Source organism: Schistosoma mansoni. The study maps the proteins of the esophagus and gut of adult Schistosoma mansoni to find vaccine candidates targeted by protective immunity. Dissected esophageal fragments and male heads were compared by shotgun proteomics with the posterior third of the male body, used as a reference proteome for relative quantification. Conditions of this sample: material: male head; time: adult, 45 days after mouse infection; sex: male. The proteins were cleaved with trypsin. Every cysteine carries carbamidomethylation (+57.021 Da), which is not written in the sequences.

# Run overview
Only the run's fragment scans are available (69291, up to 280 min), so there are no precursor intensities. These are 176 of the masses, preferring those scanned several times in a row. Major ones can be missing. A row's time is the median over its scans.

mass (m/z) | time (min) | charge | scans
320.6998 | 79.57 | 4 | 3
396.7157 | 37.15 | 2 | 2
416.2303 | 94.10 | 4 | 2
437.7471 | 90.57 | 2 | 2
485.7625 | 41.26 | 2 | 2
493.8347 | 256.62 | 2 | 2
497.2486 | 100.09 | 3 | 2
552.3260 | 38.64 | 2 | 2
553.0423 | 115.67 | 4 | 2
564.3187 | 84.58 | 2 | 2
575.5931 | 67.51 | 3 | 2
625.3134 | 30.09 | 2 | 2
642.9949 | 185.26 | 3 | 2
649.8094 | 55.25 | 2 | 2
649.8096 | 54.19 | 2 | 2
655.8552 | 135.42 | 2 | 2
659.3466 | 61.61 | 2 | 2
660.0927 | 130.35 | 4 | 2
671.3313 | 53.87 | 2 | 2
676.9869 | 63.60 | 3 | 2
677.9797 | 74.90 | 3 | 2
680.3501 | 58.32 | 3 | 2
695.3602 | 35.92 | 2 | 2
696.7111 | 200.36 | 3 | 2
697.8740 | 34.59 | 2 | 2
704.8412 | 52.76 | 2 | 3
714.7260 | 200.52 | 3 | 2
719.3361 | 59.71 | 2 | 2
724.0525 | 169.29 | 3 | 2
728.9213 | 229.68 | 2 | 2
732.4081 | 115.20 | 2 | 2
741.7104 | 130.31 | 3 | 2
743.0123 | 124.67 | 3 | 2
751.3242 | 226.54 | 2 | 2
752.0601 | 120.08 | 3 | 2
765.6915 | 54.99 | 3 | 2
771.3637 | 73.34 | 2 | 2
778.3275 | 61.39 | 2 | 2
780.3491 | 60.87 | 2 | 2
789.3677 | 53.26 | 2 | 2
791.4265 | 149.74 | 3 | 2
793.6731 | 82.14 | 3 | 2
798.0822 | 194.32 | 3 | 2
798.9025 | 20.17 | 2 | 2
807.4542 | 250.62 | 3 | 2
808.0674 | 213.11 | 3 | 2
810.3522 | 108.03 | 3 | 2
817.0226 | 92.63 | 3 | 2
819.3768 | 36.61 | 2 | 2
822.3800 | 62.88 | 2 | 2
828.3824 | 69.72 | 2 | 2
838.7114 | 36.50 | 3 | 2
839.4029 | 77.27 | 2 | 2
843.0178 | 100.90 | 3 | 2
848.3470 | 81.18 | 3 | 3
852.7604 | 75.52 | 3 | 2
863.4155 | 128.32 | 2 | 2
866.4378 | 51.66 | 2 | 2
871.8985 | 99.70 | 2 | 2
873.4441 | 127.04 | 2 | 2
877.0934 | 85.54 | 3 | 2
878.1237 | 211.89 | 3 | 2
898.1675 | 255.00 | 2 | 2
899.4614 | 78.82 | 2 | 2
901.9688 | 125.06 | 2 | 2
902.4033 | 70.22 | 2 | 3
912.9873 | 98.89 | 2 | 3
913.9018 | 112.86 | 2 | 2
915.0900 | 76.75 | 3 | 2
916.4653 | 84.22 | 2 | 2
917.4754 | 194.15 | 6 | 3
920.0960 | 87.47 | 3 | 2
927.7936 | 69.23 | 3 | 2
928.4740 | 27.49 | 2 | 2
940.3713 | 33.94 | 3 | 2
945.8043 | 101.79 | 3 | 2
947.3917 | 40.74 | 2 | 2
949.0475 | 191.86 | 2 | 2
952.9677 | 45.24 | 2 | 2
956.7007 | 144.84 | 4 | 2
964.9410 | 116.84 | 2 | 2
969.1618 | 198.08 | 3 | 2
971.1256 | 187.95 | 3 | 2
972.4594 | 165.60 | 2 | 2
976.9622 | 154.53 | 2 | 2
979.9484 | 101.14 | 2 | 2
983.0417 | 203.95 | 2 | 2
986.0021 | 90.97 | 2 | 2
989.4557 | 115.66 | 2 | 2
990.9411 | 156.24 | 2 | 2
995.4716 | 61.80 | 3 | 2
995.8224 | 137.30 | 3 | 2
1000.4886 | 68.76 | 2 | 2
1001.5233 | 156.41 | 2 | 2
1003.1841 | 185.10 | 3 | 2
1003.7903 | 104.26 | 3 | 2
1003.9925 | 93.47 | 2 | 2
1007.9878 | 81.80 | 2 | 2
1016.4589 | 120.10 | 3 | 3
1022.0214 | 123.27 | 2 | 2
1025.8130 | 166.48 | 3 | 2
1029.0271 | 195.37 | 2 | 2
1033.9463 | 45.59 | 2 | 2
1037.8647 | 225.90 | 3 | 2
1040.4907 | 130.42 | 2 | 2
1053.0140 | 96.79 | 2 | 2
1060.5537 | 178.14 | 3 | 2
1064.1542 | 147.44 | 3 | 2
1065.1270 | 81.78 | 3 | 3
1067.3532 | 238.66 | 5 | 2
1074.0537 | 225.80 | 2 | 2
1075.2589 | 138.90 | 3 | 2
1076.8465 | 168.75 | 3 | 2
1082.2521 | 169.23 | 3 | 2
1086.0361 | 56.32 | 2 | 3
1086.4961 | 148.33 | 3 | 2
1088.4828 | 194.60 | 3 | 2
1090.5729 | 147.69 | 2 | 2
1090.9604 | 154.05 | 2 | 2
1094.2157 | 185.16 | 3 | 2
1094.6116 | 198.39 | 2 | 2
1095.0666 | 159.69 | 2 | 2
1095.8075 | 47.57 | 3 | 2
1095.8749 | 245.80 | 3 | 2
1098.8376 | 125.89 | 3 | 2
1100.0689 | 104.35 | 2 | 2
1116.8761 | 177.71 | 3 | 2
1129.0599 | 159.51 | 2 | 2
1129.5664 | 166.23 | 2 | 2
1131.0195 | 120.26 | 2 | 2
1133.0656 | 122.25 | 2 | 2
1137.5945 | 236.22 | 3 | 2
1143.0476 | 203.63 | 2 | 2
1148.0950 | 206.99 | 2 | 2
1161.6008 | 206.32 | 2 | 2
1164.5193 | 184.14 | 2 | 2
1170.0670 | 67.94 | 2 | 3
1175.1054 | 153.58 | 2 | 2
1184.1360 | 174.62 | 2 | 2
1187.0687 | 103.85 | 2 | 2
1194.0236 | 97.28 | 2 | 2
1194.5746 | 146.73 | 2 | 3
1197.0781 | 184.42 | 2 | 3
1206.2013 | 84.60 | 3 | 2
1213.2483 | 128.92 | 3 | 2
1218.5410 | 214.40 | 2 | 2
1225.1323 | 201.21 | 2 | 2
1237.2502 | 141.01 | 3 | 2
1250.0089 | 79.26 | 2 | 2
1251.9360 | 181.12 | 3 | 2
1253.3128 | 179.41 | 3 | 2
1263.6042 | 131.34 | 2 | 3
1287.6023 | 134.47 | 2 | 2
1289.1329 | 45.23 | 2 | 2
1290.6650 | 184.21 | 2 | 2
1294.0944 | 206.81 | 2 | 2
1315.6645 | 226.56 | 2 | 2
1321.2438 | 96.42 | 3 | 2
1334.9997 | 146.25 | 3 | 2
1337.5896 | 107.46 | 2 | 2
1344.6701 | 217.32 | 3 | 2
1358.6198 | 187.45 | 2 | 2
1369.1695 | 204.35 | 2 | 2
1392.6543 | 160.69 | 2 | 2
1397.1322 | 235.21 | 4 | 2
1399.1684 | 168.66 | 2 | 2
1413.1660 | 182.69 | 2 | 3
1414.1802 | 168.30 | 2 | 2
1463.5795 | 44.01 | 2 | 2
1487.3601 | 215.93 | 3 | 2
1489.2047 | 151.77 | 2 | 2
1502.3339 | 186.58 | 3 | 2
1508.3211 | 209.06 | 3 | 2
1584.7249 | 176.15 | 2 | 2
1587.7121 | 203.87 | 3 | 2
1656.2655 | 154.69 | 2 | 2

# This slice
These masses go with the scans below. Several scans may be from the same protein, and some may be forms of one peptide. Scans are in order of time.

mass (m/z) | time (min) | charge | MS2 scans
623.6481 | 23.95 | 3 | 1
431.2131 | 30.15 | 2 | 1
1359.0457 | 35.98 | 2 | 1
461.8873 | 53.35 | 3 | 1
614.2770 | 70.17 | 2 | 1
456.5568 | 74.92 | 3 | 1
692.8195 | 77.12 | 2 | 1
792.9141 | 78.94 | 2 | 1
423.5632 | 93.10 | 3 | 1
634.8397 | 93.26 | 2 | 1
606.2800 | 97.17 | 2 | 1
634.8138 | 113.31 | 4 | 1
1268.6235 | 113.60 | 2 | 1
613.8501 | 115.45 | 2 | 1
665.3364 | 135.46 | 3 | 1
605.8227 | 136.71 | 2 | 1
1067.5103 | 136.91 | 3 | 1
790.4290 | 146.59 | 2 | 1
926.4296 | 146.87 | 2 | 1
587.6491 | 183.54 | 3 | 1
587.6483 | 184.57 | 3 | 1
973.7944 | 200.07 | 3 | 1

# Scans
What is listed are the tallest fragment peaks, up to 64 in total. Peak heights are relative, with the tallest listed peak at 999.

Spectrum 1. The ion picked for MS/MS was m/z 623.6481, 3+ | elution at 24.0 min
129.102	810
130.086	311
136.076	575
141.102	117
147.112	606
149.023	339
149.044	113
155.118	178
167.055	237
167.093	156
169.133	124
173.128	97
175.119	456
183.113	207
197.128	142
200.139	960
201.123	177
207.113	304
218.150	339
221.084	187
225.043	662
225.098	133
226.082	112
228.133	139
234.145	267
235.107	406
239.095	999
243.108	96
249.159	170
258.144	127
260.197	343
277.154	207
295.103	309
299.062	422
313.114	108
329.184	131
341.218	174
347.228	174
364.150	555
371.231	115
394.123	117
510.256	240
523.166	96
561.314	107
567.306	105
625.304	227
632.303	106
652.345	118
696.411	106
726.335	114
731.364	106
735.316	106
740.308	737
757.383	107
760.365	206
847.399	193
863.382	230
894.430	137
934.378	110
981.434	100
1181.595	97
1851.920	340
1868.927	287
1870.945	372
Annotation: no ion series assigned
Call: no peptide assigned

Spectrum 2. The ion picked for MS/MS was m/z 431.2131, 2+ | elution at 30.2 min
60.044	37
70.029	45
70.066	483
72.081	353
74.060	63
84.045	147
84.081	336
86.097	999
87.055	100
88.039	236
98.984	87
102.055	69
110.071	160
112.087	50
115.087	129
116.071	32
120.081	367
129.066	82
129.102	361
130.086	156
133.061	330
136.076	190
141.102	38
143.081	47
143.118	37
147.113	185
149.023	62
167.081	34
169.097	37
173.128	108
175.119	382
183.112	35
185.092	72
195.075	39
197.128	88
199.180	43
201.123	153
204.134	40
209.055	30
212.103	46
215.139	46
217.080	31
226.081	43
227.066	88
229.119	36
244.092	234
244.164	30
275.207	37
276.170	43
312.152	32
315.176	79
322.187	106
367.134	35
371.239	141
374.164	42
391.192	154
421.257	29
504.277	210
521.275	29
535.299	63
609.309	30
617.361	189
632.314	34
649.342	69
Annotation:
175.119 → y1 +R
322.187 → y2 +F
421.257 → y3 +V
535.299 → y4 +N
649.342 → y5 +N
632.314 → y5-NH3
195.075 → b2-H2O
88.039 → a1
185.092 → a2
70.066 → imm P
72.081 → imm V
87.055 → imm N
112.087 → imm R-NH3
120.081 → imm F
Call: DPNNVFR
Assignment confidence: secure
Lower-ranked matches: none
Source protein: Thioredoxin domain-containing protein 17 (c5482_g1_i1, A0A146MGD6)

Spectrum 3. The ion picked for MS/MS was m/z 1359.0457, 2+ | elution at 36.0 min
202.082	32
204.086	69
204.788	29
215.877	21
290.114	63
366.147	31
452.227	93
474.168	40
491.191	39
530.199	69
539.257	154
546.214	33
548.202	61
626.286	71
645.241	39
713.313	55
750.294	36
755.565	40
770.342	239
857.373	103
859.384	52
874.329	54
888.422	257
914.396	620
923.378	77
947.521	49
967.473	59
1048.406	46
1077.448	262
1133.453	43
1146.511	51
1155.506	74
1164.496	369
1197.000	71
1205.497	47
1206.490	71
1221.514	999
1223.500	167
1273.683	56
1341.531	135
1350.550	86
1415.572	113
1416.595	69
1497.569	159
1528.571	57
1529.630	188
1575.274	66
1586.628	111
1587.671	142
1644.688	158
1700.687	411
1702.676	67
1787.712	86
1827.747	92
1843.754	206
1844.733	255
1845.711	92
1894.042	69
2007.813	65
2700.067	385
Annotation: no ion series assigned
Call: no peptide assigned

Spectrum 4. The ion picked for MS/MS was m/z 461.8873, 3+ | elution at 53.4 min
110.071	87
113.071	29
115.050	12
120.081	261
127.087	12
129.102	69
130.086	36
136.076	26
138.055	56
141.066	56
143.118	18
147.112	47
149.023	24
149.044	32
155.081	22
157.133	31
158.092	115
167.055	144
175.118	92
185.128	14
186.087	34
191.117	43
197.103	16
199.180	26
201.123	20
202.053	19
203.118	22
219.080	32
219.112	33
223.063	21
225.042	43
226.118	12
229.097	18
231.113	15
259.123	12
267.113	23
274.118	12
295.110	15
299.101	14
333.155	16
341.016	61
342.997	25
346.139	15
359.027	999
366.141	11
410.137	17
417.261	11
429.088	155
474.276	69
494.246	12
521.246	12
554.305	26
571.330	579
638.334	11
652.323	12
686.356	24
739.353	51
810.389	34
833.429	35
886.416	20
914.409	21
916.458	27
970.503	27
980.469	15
Annotation:
175.118 → y1 +R
417.261 → y3 +NK
474.276 → y4 +G
571.330 → y5 +P
686.356 → y6 +D
833.429 → y7 +F
980.469 → y8 +M(+15.99)
186.087 → b2 +NA
333.155 → b3 +F
554.305 → y5-NH3
916.458 → y8-CH4SO
158.092 → a2
410.137 → int M(+15.99)FD
120.081 → imm F
Call: NAFAM(+15.99)FDPGNKR
Assignment confidence: secure
Lower-ranked matches: none
Source protein: Myosin regulatory light chain, putative (G4LUD9)

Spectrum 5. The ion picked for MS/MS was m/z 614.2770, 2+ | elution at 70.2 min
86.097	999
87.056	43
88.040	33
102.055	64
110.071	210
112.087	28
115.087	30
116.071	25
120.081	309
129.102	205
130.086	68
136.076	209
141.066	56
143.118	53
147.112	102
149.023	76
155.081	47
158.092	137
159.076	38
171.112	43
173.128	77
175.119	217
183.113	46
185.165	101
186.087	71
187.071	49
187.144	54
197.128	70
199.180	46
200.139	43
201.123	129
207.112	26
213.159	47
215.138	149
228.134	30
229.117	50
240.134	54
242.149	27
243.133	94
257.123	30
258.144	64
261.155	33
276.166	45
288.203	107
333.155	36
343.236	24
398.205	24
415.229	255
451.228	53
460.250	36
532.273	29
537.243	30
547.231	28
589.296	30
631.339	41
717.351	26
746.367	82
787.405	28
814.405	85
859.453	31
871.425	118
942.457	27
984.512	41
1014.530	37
Relative to scan 4, the neutral mass is about 156.10 Da lighter. The peaks in common include that scan's b2 and b3. Moved by the same mass: that scan's y3 to 261.155 (y2 here), y5 to 415.229 (y4 here).
Annotation:
147.112 → y1 +K
261.155 → y2 +N
415.229 → y4 +PG
186.087 → b2 +NA
333.155 → b3 +F
129.102 → y1-H2O
130.086 → y1-NH3
398.205 → y4-NH3
87.056 → a1
158.092 → a2
88.040 → imm D
120.081 → imm F
Call: NAFAM(+15.99)FDPGNK
Assignment confidence: secure
Lower-ranked matches: none
Source protein: Myosin regulatory light chain, putative (G4LUD9)
Further peaks fit a co-eluting peptide: LEIGPQEVADR, charge 2, m/z 613.82; its peaks: y1 175.119, b2 243.133, y4 460.250, y5 589.296, y6 717.351, y7 814.405, y8 871.425, y9 984.512

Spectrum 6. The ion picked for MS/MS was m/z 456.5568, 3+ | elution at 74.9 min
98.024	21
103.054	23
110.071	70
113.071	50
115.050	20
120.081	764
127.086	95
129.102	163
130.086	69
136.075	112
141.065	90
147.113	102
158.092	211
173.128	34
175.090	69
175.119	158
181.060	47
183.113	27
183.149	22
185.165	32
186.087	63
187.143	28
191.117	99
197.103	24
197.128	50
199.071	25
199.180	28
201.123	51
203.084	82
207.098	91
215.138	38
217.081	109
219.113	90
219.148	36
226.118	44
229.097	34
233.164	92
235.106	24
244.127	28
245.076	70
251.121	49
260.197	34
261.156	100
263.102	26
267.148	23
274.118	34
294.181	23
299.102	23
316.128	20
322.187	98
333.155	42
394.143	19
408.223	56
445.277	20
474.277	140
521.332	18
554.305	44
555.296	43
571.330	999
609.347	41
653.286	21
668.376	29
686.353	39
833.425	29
Relative to scan 4, this peptide measures about 15.99 Da lighter. The peaks in common include scan 4's b2, b3, y1, y4, y5, y6 and y7.
Annotation:
175.119 → y1 +R
474.277 → y4 +GNK
571.330 → y5 +P
686.353 → y6 +D
833.425 → y7 +F
186.087 → b2 +NA
333.155 → b3 +F
554.305 → y5-NH3
316.128 → b3-NH3
158.092 → a2
175.090 → int AM-CO
191.117 → int AF-CO
203.084 → int AM
219.113 → int AF
235.106 → int FD-CO
263.102 → int FD
394.143 → int MFD
120.081 → imm F
Call: NAFAMFDPGNKR
Assignment confidence: secure
Lower-ranked matches: none
Source protein: Myosin regulatory light chain, putative (G4LUD9)

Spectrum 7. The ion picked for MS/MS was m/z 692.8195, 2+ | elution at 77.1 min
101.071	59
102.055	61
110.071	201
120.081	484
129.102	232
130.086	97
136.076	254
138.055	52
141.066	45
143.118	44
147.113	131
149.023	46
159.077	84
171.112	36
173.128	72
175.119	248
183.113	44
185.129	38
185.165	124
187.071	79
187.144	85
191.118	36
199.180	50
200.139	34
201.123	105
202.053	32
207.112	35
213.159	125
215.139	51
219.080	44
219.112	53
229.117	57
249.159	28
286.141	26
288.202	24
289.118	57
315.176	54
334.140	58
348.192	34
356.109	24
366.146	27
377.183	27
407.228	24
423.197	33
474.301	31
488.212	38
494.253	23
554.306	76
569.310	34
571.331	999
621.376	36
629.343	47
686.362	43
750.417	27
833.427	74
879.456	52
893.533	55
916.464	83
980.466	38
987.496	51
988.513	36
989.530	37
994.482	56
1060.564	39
Compared with scan 4, this peptide measures about 0.98 Da heavier. Shared peaks include scan 4's y1, y5, y6, y7 and y8. Shifted by that mass: scan 4's b2 to 187.071, b3 to 334.140.
Annotation:
175.119 → y1 +R
571.331 → y5
686.362 → y6 +D
833.427 → y7 +F
980.466 → y8 +M(+15.99)
187.071 → b2 +N(+0.98)A
334.140 → b3 +F
554.306 → y5-NH3
916.464 → y8-CH4SO
987.496 → y9-CH4SO
488.212 → b5-CH4SO
159.077 → a2
191.118 → int AF-CO
219.080 → int AM(+15.99)
219.112 → int AF
366.146 → int FAM(+15.99)
120.081 → imm F
Call: N(+0.98)AFAM(+15.99)FDPGNKR
Assignment confidence: secure
Lower-ranked matches: none
Source protein: Myosin regulatory light chain, putative (G4LUD9)

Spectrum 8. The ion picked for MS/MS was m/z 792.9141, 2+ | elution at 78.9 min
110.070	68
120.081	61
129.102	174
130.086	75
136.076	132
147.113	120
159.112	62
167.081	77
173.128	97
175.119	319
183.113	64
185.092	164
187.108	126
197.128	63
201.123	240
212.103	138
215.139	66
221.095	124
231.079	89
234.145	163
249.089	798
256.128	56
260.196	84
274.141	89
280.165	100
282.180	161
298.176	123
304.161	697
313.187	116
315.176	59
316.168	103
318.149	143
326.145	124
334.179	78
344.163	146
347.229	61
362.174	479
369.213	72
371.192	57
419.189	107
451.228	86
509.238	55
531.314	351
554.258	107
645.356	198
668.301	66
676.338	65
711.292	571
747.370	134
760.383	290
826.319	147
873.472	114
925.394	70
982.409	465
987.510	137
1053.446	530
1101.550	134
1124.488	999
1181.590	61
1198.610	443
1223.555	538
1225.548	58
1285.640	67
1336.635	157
Annotation:
147.113 → y1 +K
234.145 → y2 +S
347.229 → y3 +L
531.314 → y5 +PS
645.356 → y6 +N
760.383 → y7 +D
873.472 → y8 +I
987.510 → y9 +N
1101.550 → y10 +N
1198.610 → y11 +P
1285.640 → y12 +S
201.123 → b2 +LS
129.102 → y1-H2O
130.086 → y1-NH3
1181.590 → y11-NH3
183.113 → b2-H2O
282.180 → b3-H2O
369.213 → b4-H2O
173.128 → a2
256.128 → int SVS-H2O
274.141 → int SVS
280.165 → int PSL-H2O
298.176 → int PSL
326.145 → int PNN
371.192 → int SVSP
554.258 → int PNNID
668.301 → int PNNIDN
Call: LSVSPNNIDNPSLSK
Assignment confidence: secure
Lower-ranked matches: none
Source protein: Putative cationic amino acid transporter (G4VCH8)
Further peaks fit a co-eluting peptide: M(+15.99)TLVAAGVDYEDER, charge 2, m/z 792.86; its peaks: y1 175.119, b2 249.089, y2 304.161, b3 362.174, y3 419.189, y5 711.292, y6 826.319, y7 925.394, y8 982.409, y9 1053.446, y10 1124.488, y11 1223.555, y12 1336.635

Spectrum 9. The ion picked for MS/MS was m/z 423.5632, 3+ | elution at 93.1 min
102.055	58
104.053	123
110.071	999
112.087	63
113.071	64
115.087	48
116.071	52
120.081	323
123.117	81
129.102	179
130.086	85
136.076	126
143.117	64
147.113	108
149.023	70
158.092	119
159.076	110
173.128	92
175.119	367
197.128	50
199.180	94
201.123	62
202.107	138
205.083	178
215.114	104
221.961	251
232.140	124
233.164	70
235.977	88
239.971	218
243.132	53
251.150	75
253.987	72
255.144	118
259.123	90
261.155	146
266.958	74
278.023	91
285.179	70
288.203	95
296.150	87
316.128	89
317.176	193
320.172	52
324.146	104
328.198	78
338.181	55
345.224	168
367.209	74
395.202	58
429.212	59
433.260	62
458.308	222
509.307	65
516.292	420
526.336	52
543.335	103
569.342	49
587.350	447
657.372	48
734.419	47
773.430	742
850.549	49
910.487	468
Annotation:
175.119 → y1 +R
232.140 → y2 +G
345.224 → y3 +L
458.308 → y4 +L
587.350 → y5 +E
773.430 → y6 +W
910.487 → y7 +H
159.076 → b2 +TG
158.092 → y1-NH3
215.114 → y2-NH3
328.198 → y3-NH3
569.342 → y5-H2O
173.128 → int SL-CO
201.123 → int SL
243.132 → int EL
251.150 → int LH
296.150 → int HW-CO
316.128 → int WE
320.172 → int SLH-H2O
324.146 → int HW
338.181 → int SLH
395.202 → int GSLH
429.212 → int WEL
102.055 → imm E
110.071 → imm H
112.087 → imm R-NH3
Call: TGSLHWELLGR
Assignment confidence: secure
Lower-ranked matches: none
Source protein: omega-amidase (A0A5K4F420)

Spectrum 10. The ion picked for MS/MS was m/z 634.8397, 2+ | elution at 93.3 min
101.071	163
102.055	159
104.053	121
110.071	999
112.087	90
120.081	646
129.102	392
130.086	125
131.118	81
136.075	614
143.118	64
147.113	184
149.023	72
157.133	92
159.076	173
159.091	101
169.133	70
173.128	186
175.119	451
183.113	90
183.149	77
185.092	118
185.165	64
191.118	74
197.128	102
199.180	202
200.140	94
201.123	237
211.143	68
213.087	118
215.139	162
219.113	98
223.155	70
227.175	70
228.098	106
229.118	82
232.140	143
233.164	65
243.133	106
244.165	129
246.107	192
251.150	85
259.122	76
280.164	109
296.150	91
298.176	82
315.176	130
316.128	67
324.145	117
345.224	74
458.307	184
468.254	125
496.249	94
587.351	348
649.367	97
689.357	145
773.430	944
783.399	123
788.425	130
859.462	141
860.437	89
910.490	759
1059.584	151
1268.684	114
Same neutral mass as scan 9, at another charge and at about the same time. The peaks in common include scan 9's b2, y1, y2, y3, y4, y5, y6 and y7.
Annotation:
175.119 → y1 +R
232.140 → y2 +G
345.224 → y3 +L
458.307 → y4 +L
587.351 → y5 +E
773.430 → y6 +W
910.490 → y7 +H
159.076 → b2 +TG
246.107 → b3 +S
496.249 → b5 +LH
228.098 → b3-H2O
468.254 → a5
102.055 → imm E
110.071 → imm H
112.087 → imm R-NH3
159.091 → imm W
Call: TGSLHWELLGR
Assignment confidence: secure
Lower-ranked matches: none
Source protein: omega-amidase (A0A5K4F420)
Further peaks fit a co-eluting peptide: LPSIAVINTEGR, charge 2, m/z 635.36; its peaks: b2 211.143, b3 298.176, y6 689.357, y7 788.425, y8 859.462, y10 1059.584

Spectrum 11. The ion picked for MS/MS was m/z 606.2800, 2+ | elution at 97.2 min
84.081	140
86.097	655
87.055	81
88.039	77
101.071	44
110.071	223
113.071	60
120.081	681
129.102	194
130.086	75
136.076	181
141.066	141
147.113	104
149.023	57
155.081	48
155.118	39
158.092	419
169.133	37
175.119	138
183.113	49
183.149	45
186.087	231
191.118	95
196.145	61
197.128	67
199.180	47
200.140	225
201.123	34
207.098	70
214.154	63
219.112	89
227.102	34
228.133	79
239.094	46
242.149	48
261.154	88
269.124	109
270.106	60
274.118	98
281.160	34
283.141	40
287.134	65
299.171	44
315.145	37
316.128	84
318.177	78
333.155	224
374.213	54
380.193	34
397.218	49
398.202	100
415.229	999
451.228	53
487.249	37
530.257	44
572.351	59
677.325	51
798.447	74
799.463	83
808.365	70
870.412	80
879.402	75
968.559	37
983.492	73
Compared with scan 5, the neutral mass is about 15.99 Da lighter. The peaks in common include that scan's b2, b3, y1, y2 and y4.
Annotation:
147.113 → y1 +K
261.154 → y2 +N
318.177 → y3 +G
415.229 → y4 +P
530.257 → y5 +D
677.325 → y6 +F
808.365 → y7 +M
879.402 → y8 +A
186.087 → b2 +NA
333.155 → b3 +F
129.102 → y1-H2O
130.086 → y1-NH3
397.218 → y4-H2O
398.202 → y4-NH3
315.145 → b3-H2O
316.128 → b3-NH3
87.055 → a1
158.092 → a2
155.081 → int PG
191.118 → int AF-CO
219.112 → int AF
269.124 → int PGN
270.106 → int DPG
84.081 → imm K-NH3
88.039 → imm D
120.081 → imm F
Call: NAFAMFDPGNK
Assignment confidence: secure
Lower-ranked matches: none
Source protein: Myosin regulatory light chain, putative (G4LUD9)

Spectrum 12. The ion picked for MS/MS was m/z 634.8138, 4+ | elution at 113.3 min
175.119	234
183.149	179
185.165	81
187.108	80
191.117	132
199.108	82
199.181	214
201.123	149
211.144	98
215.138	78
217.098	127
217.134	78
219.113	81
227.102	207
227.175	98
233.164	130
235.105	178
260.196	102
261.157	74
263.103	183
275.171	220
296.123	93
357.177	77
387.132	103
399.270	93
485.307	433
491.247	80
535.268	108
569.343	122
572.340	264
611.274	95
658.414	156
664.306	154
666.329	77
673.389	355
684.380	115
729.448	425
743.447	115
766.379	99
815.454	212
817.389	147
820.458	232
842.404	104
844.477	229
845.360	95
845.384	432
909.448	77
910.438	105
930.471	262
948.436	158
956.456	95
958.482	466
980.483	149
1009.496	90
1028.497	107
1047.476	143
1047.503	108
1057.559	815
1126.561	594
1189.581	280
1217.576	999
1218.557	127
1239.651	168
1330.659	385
Annotation:
275.171 → y3 +GAK
485.307 → y5 +PI
572.340 → y6 +S
673.389 → y7 +T
820.458 → y8 +F
980.483 → y9 +C
611.274 → b6
845.384 → b8 +PH
958.482 → b9 +L
1057.559 → b10 +V
1217.576 → b11 +C
1330.659 → b12 +L
201.123 → y2-NH3
1189.581 → a11
183.149 → int LP-CO
187.108 → int VS
199.108 → int PE-CO
211.144 → int LP
227.102 → int PE
387.132 → int PEC
Call: AVSEHSPHLVCLPECFTSPIGAK
Assignment confidence: secure
Lower-ranked matches: none
Source protein: omega-amidase (A0A5K4F420)

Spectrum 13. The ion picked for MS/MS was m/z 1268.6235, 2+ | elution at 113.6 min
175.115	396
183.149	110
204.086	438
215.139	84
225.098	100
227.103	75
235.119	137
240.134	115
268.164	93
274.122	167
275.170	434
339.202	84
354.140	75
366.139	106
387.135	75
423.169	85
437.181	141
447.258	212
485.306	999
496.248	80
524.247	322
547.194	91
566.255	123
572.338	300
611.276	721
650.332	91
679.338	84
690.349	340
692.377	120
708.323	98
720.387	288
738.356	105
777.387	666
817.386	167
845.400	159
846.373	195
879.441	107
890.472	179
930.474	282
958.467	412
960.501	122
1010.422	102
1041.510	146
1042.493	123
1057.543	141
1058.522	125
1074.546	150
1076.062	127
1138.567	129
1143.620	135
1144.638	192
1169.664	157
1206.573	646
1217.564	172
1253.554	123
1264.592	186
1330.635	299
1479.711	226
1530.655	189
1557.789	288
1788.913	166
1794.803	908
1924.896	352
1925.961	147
Same neutral mass as scan 12, in a different charge state and at about the same time. The peaks in common include that scan's b8, b9, b10, b11, b12, y3, y5 and y6.
Annotation:
275.170 → y3 +GAK
485.306 → y5 +PI
572.338 → y6 +S
1206.573 → y11
1479.711 → y13 +CL
1925.961 → y17
524.247 → b5
611.276 → b6 +S
708.323 → b7 +P
845.400 → b8 +H
958.467 → b9 +L
1057.543 → b10 +V
1217.564 → b11 +C
1330.635 → b12 +L
240.134 → b3-H2O
496.248 → a5
817.386 → a8
930.474 → a9
268.164 → int PIG
339.202 → int PIGA
354.140 → int SEH
387.135 → int PEC
720.387 → int PHLVCL
Call: AVSEHSPHLVCLPECFTSPIGAK
Assignment confidence: secure
Lower-ranked matches: none
Source protein: omega-amidase (A0A5K4F420)

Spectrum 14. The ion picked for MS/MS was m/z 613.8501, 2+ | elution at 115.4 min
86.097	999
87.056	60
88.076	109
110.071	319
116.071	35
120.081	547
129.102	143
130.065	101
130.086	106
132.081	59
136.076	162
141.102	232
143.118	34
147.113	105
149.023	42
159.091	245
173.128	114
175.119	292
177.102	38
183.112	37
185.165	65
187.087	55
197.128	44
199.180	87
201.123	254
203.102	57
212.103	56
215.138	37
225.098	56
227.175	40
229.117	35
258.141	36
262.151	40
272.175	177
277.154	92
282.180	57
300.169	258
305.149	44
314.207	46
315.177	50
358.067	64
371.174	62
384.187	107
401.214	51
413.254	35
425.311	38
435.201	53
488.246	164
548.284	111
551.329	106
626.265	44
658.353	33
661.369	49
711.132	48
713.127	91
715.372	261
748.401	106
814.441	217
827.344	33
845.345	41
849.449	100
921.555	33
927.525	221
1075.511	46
Annotation:
175.119 → y1 +R
401.214 → y3 +PE
658.353 → y6 +GSI
715.372 → y7 +G
814.441 → y8 +V
927.525 → y9 +L
300.169 → b2 +IW
413.254 → b3 +L
384.187 → y3-NH3
551.329 → b5-H2O
272.175 → a2
173.128 → int SI-CO
183.112 → int SI-H2O
201.123 → int SI
86.097 → imm L/I
159.091 → imm W
Call: IWLVGGSIPER
Assignment confidence: secure
Lower-ranked matches: none
Source protein: omega-amidase (A0A5K4F420)

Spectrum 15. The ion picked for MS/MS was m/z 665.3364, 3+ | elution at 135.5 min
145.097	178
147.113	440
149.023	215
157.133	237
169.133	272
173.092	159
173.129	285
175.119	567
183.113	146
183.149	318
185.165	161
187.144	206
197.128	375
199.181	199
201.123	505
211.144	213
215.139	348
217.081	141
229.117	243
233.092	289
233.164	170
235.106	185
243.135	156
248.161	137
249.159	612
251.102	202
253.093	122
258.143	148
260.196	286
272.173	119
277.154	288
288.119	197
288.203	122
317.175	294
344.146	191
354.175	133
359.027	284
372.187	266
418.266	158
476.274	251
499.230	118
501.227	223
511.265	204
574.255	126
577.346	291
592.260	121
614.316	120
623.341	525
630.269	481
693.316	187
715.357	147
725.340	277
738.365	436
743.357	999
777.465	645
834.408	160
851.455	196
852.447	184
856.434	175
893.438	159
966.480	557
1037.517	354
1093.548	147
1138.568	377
Annotation:
147.113 → y1 +K
260.196 → y2 +L
476.274 → y4 +SE
623.341 → y5 +F
738.365 → y6 +D
851.455 → y7 +L
966.480 → y8 +D
1037.517 → y9 +A
1138.568 → y10 +T
372.187 → b4
501.227 → b5 +E
630.269 → b6 +E
743.357 → b7 +I
856.434 → b8 +I
354.175 → b4-H2O
725.340 → b7-H2O
715.357 → a7
288.119 → int TAD
344.146 → int DLD
Call: GGKEEEIITADLDFSELK
Assignment confidence: secure
Lower-ranked matches: none
Source protein: omega-amidase (A0A5K4F420)

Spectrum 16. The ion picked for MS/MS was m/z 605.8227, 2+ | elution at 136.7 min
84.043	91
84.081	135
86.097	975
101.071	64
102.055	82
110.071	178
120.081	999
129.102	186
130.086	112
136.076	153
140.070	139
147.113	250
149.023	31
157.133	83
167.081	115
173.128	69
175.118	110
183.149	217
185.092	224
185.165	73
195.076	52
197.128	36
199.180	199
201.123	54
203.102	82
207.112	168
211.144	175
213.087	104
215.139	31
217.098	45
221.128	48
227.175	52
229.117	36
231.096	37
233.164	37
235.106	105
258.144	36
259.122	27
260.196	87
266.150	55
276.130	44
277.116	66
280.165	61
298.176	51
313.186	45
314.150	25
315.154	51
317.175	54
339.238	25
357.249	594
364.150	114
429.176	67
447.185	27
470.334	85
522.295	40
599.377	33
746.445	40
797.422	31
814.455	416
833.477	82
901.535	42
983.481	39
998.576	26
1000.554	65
Annotation:
147.113 → y1 +K
260.196 → y2 +L
357.249 → y3 +P
470.334 → y4 +I
599.377 → y5 +E
746.445 → y6 +F
833.477 → y7 +S
231.096 → b2 +ET
129.102 → y1-H2O
130.086 → y1-NH3
339.238 → y3-H2O
213.087 → b2-H2O
447.185 → b4-H2O
102.055 → a1
203.102 → a2
183.149 → int IP-CO
207.112 → int FS-CO
211.144 → int IP
217.098 → int FS-H2O
235.106 → int FS
277.116 → int FE
364.150 → int SFE
84.081 → imm K-NH3
86.097 → imm L/I
120.081 → imm F
Call: ETFSFEIPLK
Assignment confidence: secure
Lower-ranked matches: none
Source protein: omega-amidase (A0A5K4F420)

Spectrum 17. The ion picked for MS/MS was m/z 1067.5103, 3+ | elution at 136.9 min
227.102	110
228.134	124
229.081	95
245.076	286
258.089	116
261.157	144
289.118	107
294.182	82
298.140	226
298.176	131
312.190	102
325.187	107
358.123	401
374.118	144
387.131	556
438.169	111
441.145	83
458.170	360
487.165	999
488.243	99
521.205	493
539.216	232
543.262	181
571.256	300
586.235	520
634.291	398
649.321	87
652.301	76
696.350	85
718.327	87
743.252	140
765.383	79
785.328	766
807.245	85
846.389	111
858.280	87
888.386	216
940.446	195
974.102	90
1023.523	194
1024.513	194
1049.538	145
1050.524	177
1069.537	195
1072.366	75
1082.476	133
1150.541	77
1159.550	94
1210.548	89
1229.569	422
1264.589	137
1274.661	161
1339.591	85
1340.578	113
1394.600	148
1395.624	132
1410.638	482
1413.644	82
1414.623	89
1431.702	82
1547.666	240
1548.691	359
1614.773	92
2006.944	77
Annotation: no ion series assigned
Call: unidentified

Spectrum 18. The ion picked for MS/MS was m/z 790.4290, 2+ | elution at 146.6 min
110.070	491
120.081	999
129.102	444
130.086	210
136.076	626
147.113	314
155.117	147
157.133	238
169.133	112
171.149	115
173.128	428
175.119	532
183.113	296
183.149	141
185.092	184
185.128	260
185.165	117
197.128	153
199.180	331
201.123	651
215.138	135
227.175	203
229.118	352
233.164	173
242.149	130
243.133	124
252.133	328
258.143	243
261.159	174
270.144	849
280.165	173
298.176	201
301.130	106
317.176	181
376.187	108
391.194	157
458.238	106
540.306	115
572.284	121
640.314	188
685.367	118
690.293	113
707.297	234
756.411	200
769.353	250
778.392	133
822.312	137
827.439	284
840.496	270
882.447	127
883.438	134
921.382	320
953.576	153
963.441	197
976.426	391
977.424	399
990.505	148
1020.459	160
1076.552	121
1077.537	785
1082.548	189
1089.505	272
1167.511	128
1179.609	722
Annotation:
147.113 → y1 +K
640.314 → y5
769.353 → y6 +E
882.447 → y7 +I
1082.548 → y9 +SL
1179.609 → y10 +P
201.123 → b2 +IS
129.102 → y1-H2O
130.086 → y1-NH3
183.113 → b2-H2O
270.144 → b3-H2O
173.128 → a2
280.165 → int SIP-H2O
298.176 → int SIP
540.306 → int PSLIE
120.081 → imm F
Call: ISSIPSLIEFNTMK
Assignment confidence: probable
Lower-ranked matches: none
Source protein: Thioredoxin domain-containing protein 17 (c5482_g1_i1, A0A146MGD6)

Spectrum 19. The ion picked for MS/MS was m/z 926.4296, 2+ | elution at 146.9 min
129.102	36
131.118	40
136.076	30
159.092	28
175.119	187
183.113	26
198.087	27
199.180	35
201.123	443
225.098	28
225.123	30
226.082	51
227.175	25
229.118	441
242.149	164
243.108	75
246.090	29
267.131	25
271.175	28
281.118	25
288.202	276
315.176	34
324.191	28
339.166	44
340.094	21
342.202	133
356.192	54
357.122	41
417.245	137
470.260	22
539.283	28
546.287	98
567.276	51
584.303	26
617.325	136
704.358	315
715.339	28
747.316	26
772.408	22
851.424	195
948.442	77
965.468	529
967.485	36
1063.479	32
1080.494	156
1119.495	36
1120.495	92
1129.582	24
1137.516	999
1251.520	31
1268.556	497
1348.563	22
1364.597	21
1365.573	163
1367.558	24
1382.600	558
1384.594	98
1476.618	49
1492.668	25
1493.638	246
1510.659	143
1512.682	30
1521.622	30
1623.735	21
Annotation:
175.119 → y1 +R
288.202 → y2 +I
417.245 → y3 +E
546.287 → y4 +E
617.325 → y5 +A
704.358 → y6 +S
851.424 → y7 +F
965.468 → y8 +N
1080.494 → y9 +D
1137.516 → y10 +G
1268.556 → y11 +M
1382.600 → y12 +N
1510.659 → y13 +Q
1623.735 → y14 +L
229.118 → b2 +DL
342.202 → b3 +L
470.260 → b4 +Q
584.303 → b5 +N
715.339 → b6 +M
271.175 → y2-NH3
948.442 → y8-NH3
1120.495 → y10-NH3
1251.520 → y11-NH3
1364.597 → y12-H2O
1365.573 → y12-NH3
1493.638 → y13-NH3
747.316 → y13-NH3++
324.191 → b3-H2O
567.276 → b5-NH3
201.123 → a2
199.180 → int LL-CO
227.175 → int LL
242.149 → int LQ
243.108 → int QN
246.090 → int NM
356.192 → int LQN
Call: DLLQNMGDNFSAEEIR
Assignment confidence: secure
Lower-ranked matches: none
Source protein: Myosin regulatory light chain, putative (G4LUD9)

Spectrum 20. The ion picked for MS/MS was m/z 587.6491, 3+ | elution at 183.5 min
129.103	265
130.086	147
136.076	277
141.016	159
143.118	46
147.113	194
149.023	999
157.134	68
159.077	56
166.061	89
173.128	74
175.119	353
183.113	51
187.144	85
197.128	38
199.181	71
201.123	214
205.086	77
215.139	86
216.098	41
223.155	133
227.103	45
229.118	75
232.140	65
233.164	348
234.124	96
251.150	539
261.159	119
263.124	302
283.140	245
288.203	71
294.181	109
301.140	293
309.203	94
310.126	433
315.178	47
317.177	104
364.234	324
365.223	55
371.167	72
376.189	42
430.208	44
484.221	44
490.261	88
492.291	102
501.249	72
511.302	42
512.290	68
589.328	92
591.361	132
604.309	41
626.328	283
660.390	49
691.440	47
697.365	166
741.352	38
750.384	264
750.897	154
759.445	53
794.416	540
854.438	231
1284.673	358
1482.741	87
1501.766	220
Annotation:
147.113 → y1 +K
294.181 → y2 +F
183.113 → y3++ +A
512.290 → y4 +F
697.365 → y6 +GQ
794.416 → y7 +P
251.150 → b2 +LH
364.234 → b3 +L
511.302 → b4 +F
626.328 → b5 +D
854.438 → b7 +ID
129.103 → y1-H2O
130.086 → y1-NH3
223.155 → a2
283.140 → int PGQ
376.189 → int LFD
430.208 → int PGQF
501.249 → int PGQFA
Call: LHLFDIDIPGQFAFK
Assignment confidence: secure
Lower-ranked matches: none
Source protein: omega-amidase (A0A5K4F420)

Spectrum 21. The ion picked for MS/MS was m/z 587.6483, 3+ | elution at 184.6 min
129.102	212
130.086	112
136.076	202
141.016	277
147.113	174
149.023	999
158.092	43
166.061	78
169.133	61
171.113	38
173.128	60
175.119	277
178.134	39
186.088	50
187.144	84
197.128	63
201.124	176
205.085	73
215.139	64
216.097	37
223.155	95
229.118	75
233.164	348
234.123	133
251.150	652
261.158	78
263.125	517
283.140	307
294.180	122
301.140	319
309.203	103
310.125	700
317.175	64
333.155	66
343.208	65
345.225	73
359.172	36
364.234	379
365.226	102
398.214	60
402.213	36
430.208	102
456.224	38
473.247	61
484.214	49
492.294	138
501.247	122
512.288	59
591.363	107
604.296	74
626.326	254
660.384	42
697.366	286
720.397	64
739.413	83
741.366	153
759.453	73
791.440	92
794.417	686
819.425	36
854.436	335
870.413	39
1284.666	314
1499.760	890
Same precursor as scan 20. The peaks in common include that scan's b3, b5, b7, y1, y2, y4, y6 and y7.
Annotation:
147.113 → y1 +K
294.180 → y2 +F
512.288 → y4 +FA
697.366 → y6 +GQ
794.417 → y7 +P
251.150 → b2 +LH
364.234 → b3 +L
626.326 → b5 +FD
739.413 → b6 +I
854.436 → b7 +D
129.102 → y1-H2O
130.086 → y1-NH3
223.155 → a2
283.140 → int PGQ
333.155 → int GQF
430.208 → int PGQF
501.247 → int PGQFA
Call: LHLFDIDIPGQFAFK
Assignment confidence: secure
Lower-ranked matches: none
Source protein: omega-amidase (A0A5K4F420)

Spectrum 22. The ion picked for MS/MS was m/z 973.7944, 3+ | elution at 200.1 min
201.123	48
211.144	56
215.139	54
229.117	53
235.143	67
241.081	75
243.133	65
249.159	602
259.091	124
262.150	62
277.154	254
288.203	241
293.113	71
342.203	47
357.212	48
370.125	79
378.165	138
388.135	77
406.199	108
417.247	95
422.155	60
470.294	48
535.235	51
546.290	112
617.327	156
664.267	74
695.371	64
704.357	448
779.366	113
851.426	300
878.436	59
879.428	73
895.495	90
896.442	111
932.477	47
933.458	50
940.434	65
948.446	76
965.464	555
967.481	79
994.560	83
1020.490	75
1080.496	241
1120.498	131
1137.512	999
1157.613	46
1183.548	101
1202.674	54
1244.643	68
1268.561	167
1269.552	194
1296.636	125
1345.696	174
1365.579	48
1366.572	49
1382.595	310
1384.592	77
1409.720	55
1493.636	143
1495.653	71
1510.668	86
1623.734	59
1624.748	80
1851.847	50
Against scan 19, the neutral mass is about 1067.52 Da heavier. The peaks in common include that scan's y7, y8, y9, y10, y11, y12, y13 and y14. Moved by the same mass: that scan's b2 to 1296.636 (b10 here), b3 to 1409.720 (b11 here).
Annotation:
288.203 → y2 +IR
417.247 → y3 +E
546.290 → y4 +E
617.327 → y5 +A
704.357 → y6 +S
851.426 → y7 +F
965.464 → y8 +N
1080.496 → y9 +D
1137.512 → y10 +G
1268.561 → y11 +M
1382.595 → y12 +N
1510.668 → y13 +Q
1623.734 → y14 +L
1851.847 → y16 +DL
277.154 → b2 +YL
406.199 → b3 +E
535.235 → b4 +E
940.434 → b7 +EYI
1183.548 → b9 +KD
1296.636 → b10 +L
1409.720 → b11 +L
948.446 → y8-NH3
1120.498 → y10-NH3
1365.579 → y12-NH3
1493.636 → y13-NH3
249.159 → a2
201.123 → int DL-CO
215.139 → int LE-CO
229.117 → int DL
241.081 → int EE-H2O
243.133 → int LE
259.091 → int EE
293.113 → int EY
342.203 → int DLL
357.212 → int IKD
370.125 → int EEE-H2O
388.135 → int EEE
422.155 → int EEY
470.294 → int IKDL
1366.572 → y12-NH3 isotope
1624.748 → y14 isotope
Call: YLEEEYIKDLLQNMGDNFSAEEIR
Assignment confidence: secure
Lower-ranked matches: none
Source protein: Myosin regulatory light chain, putative (G4LUD9)

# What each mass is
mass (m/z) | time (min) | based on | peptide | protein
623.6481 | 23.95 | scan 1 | unknown | -
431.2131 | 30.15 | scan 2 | DPNNVFR | Thioredoxin domain-containing protein 17 (A0A146MGD6)
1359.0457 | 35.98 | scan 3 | unknown | -
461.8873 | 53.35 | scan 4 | NAFAM(+15.99)FDPGNKR | Myosin regulatory light chain, putative (G4LUD9)
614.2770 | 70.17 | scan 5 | NAFAM(+15.99)FDPGNK | Myosin regulatory light chain, putative (G4LUD9)
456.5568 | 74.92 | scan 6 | NAFAMFDPGNKR | Myosin regulatory light chain, putative (G4LUD9)
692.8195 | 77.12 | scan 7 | N(+0.98)AFAM(+15.99)FDPGNKR | Myosin regulatory light chain, putative (G4LUD9)
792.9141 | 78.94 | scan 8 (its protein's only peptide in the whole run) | LSVSPNNIDNPSLSK | Putative cationic amino acid transporter (G4VCH8) (rests on one peptide)
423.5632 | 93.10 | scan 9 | TGSLHWELLGR | omega-amidase (A0A5K4F420)
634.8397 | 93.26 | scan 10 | TGSLHWELLGR | omega-amidase (A0A5K4F420)
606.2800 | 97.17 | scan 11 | NAFAMFDPGNK | Myosin regulatory light chain, putative (G4LUD9)
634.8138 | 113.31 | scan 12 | AVSEHSPHLVCLPECFTSPIGAK | omega-amidase (A0A5K4F420)
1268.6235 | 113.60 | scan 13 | AVSEHSPHLVCLPECFTSPIGAK | omega-amidase (A0A5K4F420)
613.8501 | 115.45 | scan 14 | IWLVGGSIPER | omega-amidase (A0A5K4F420)
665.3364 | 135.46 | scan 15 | GGKEEEIITADLDFSELK | omega-amidase (A0A5K4F420)
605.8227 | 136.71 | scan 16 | ETFSFEIPLK | omega-amidase (A0A5K4F420)
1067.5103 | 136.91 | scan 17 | unknown | -
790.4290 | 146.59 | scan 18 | ISSIPSLIEFNTMK | Thioredoxin domain-containing protein 17 (A0A146MGD6)
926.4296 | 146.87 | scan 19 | DLLQNMGDNFSAEEIR | Myosin regulatory light chain, putative (G4LUD9)
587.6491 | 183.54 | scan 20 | LHLFDIDIPGQFAFK | omega-amidase (A0A5K4F420)
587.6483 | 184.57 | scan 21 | LHLFDIDIPGQFAFK | omega-amidase (A0A5K4F420)
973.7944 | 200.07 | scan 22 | YLEEEYIKDLLQNMGDNFSAEEIR | Myosin regulatory light chain, putative (G4LUD9)

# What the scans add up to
- Scans 2 and 18: 2 peptides of Thioredoxin domain-containing protein 17 (c5482_g1_i1, A0A146MGD6). These scans cover residues 77-83 and 90-103 of its 122 residues.
- Scans 4, 5, 6, 7, 11, 19 and 22: 4 peptides of Myosin regulatory light chain, putative (G4LUD9). These scans cover residues 136-171 of its 200 residues.
- Scans 9, 10, 12, 13, 14, 15, 16, 20 and 21: 6 peptides of omega-amidase (A0A5K4F420). These scans cover residues 29-51, 78-88, 114-128, 138-147, 194-204 and 246-263 of its 290 residues.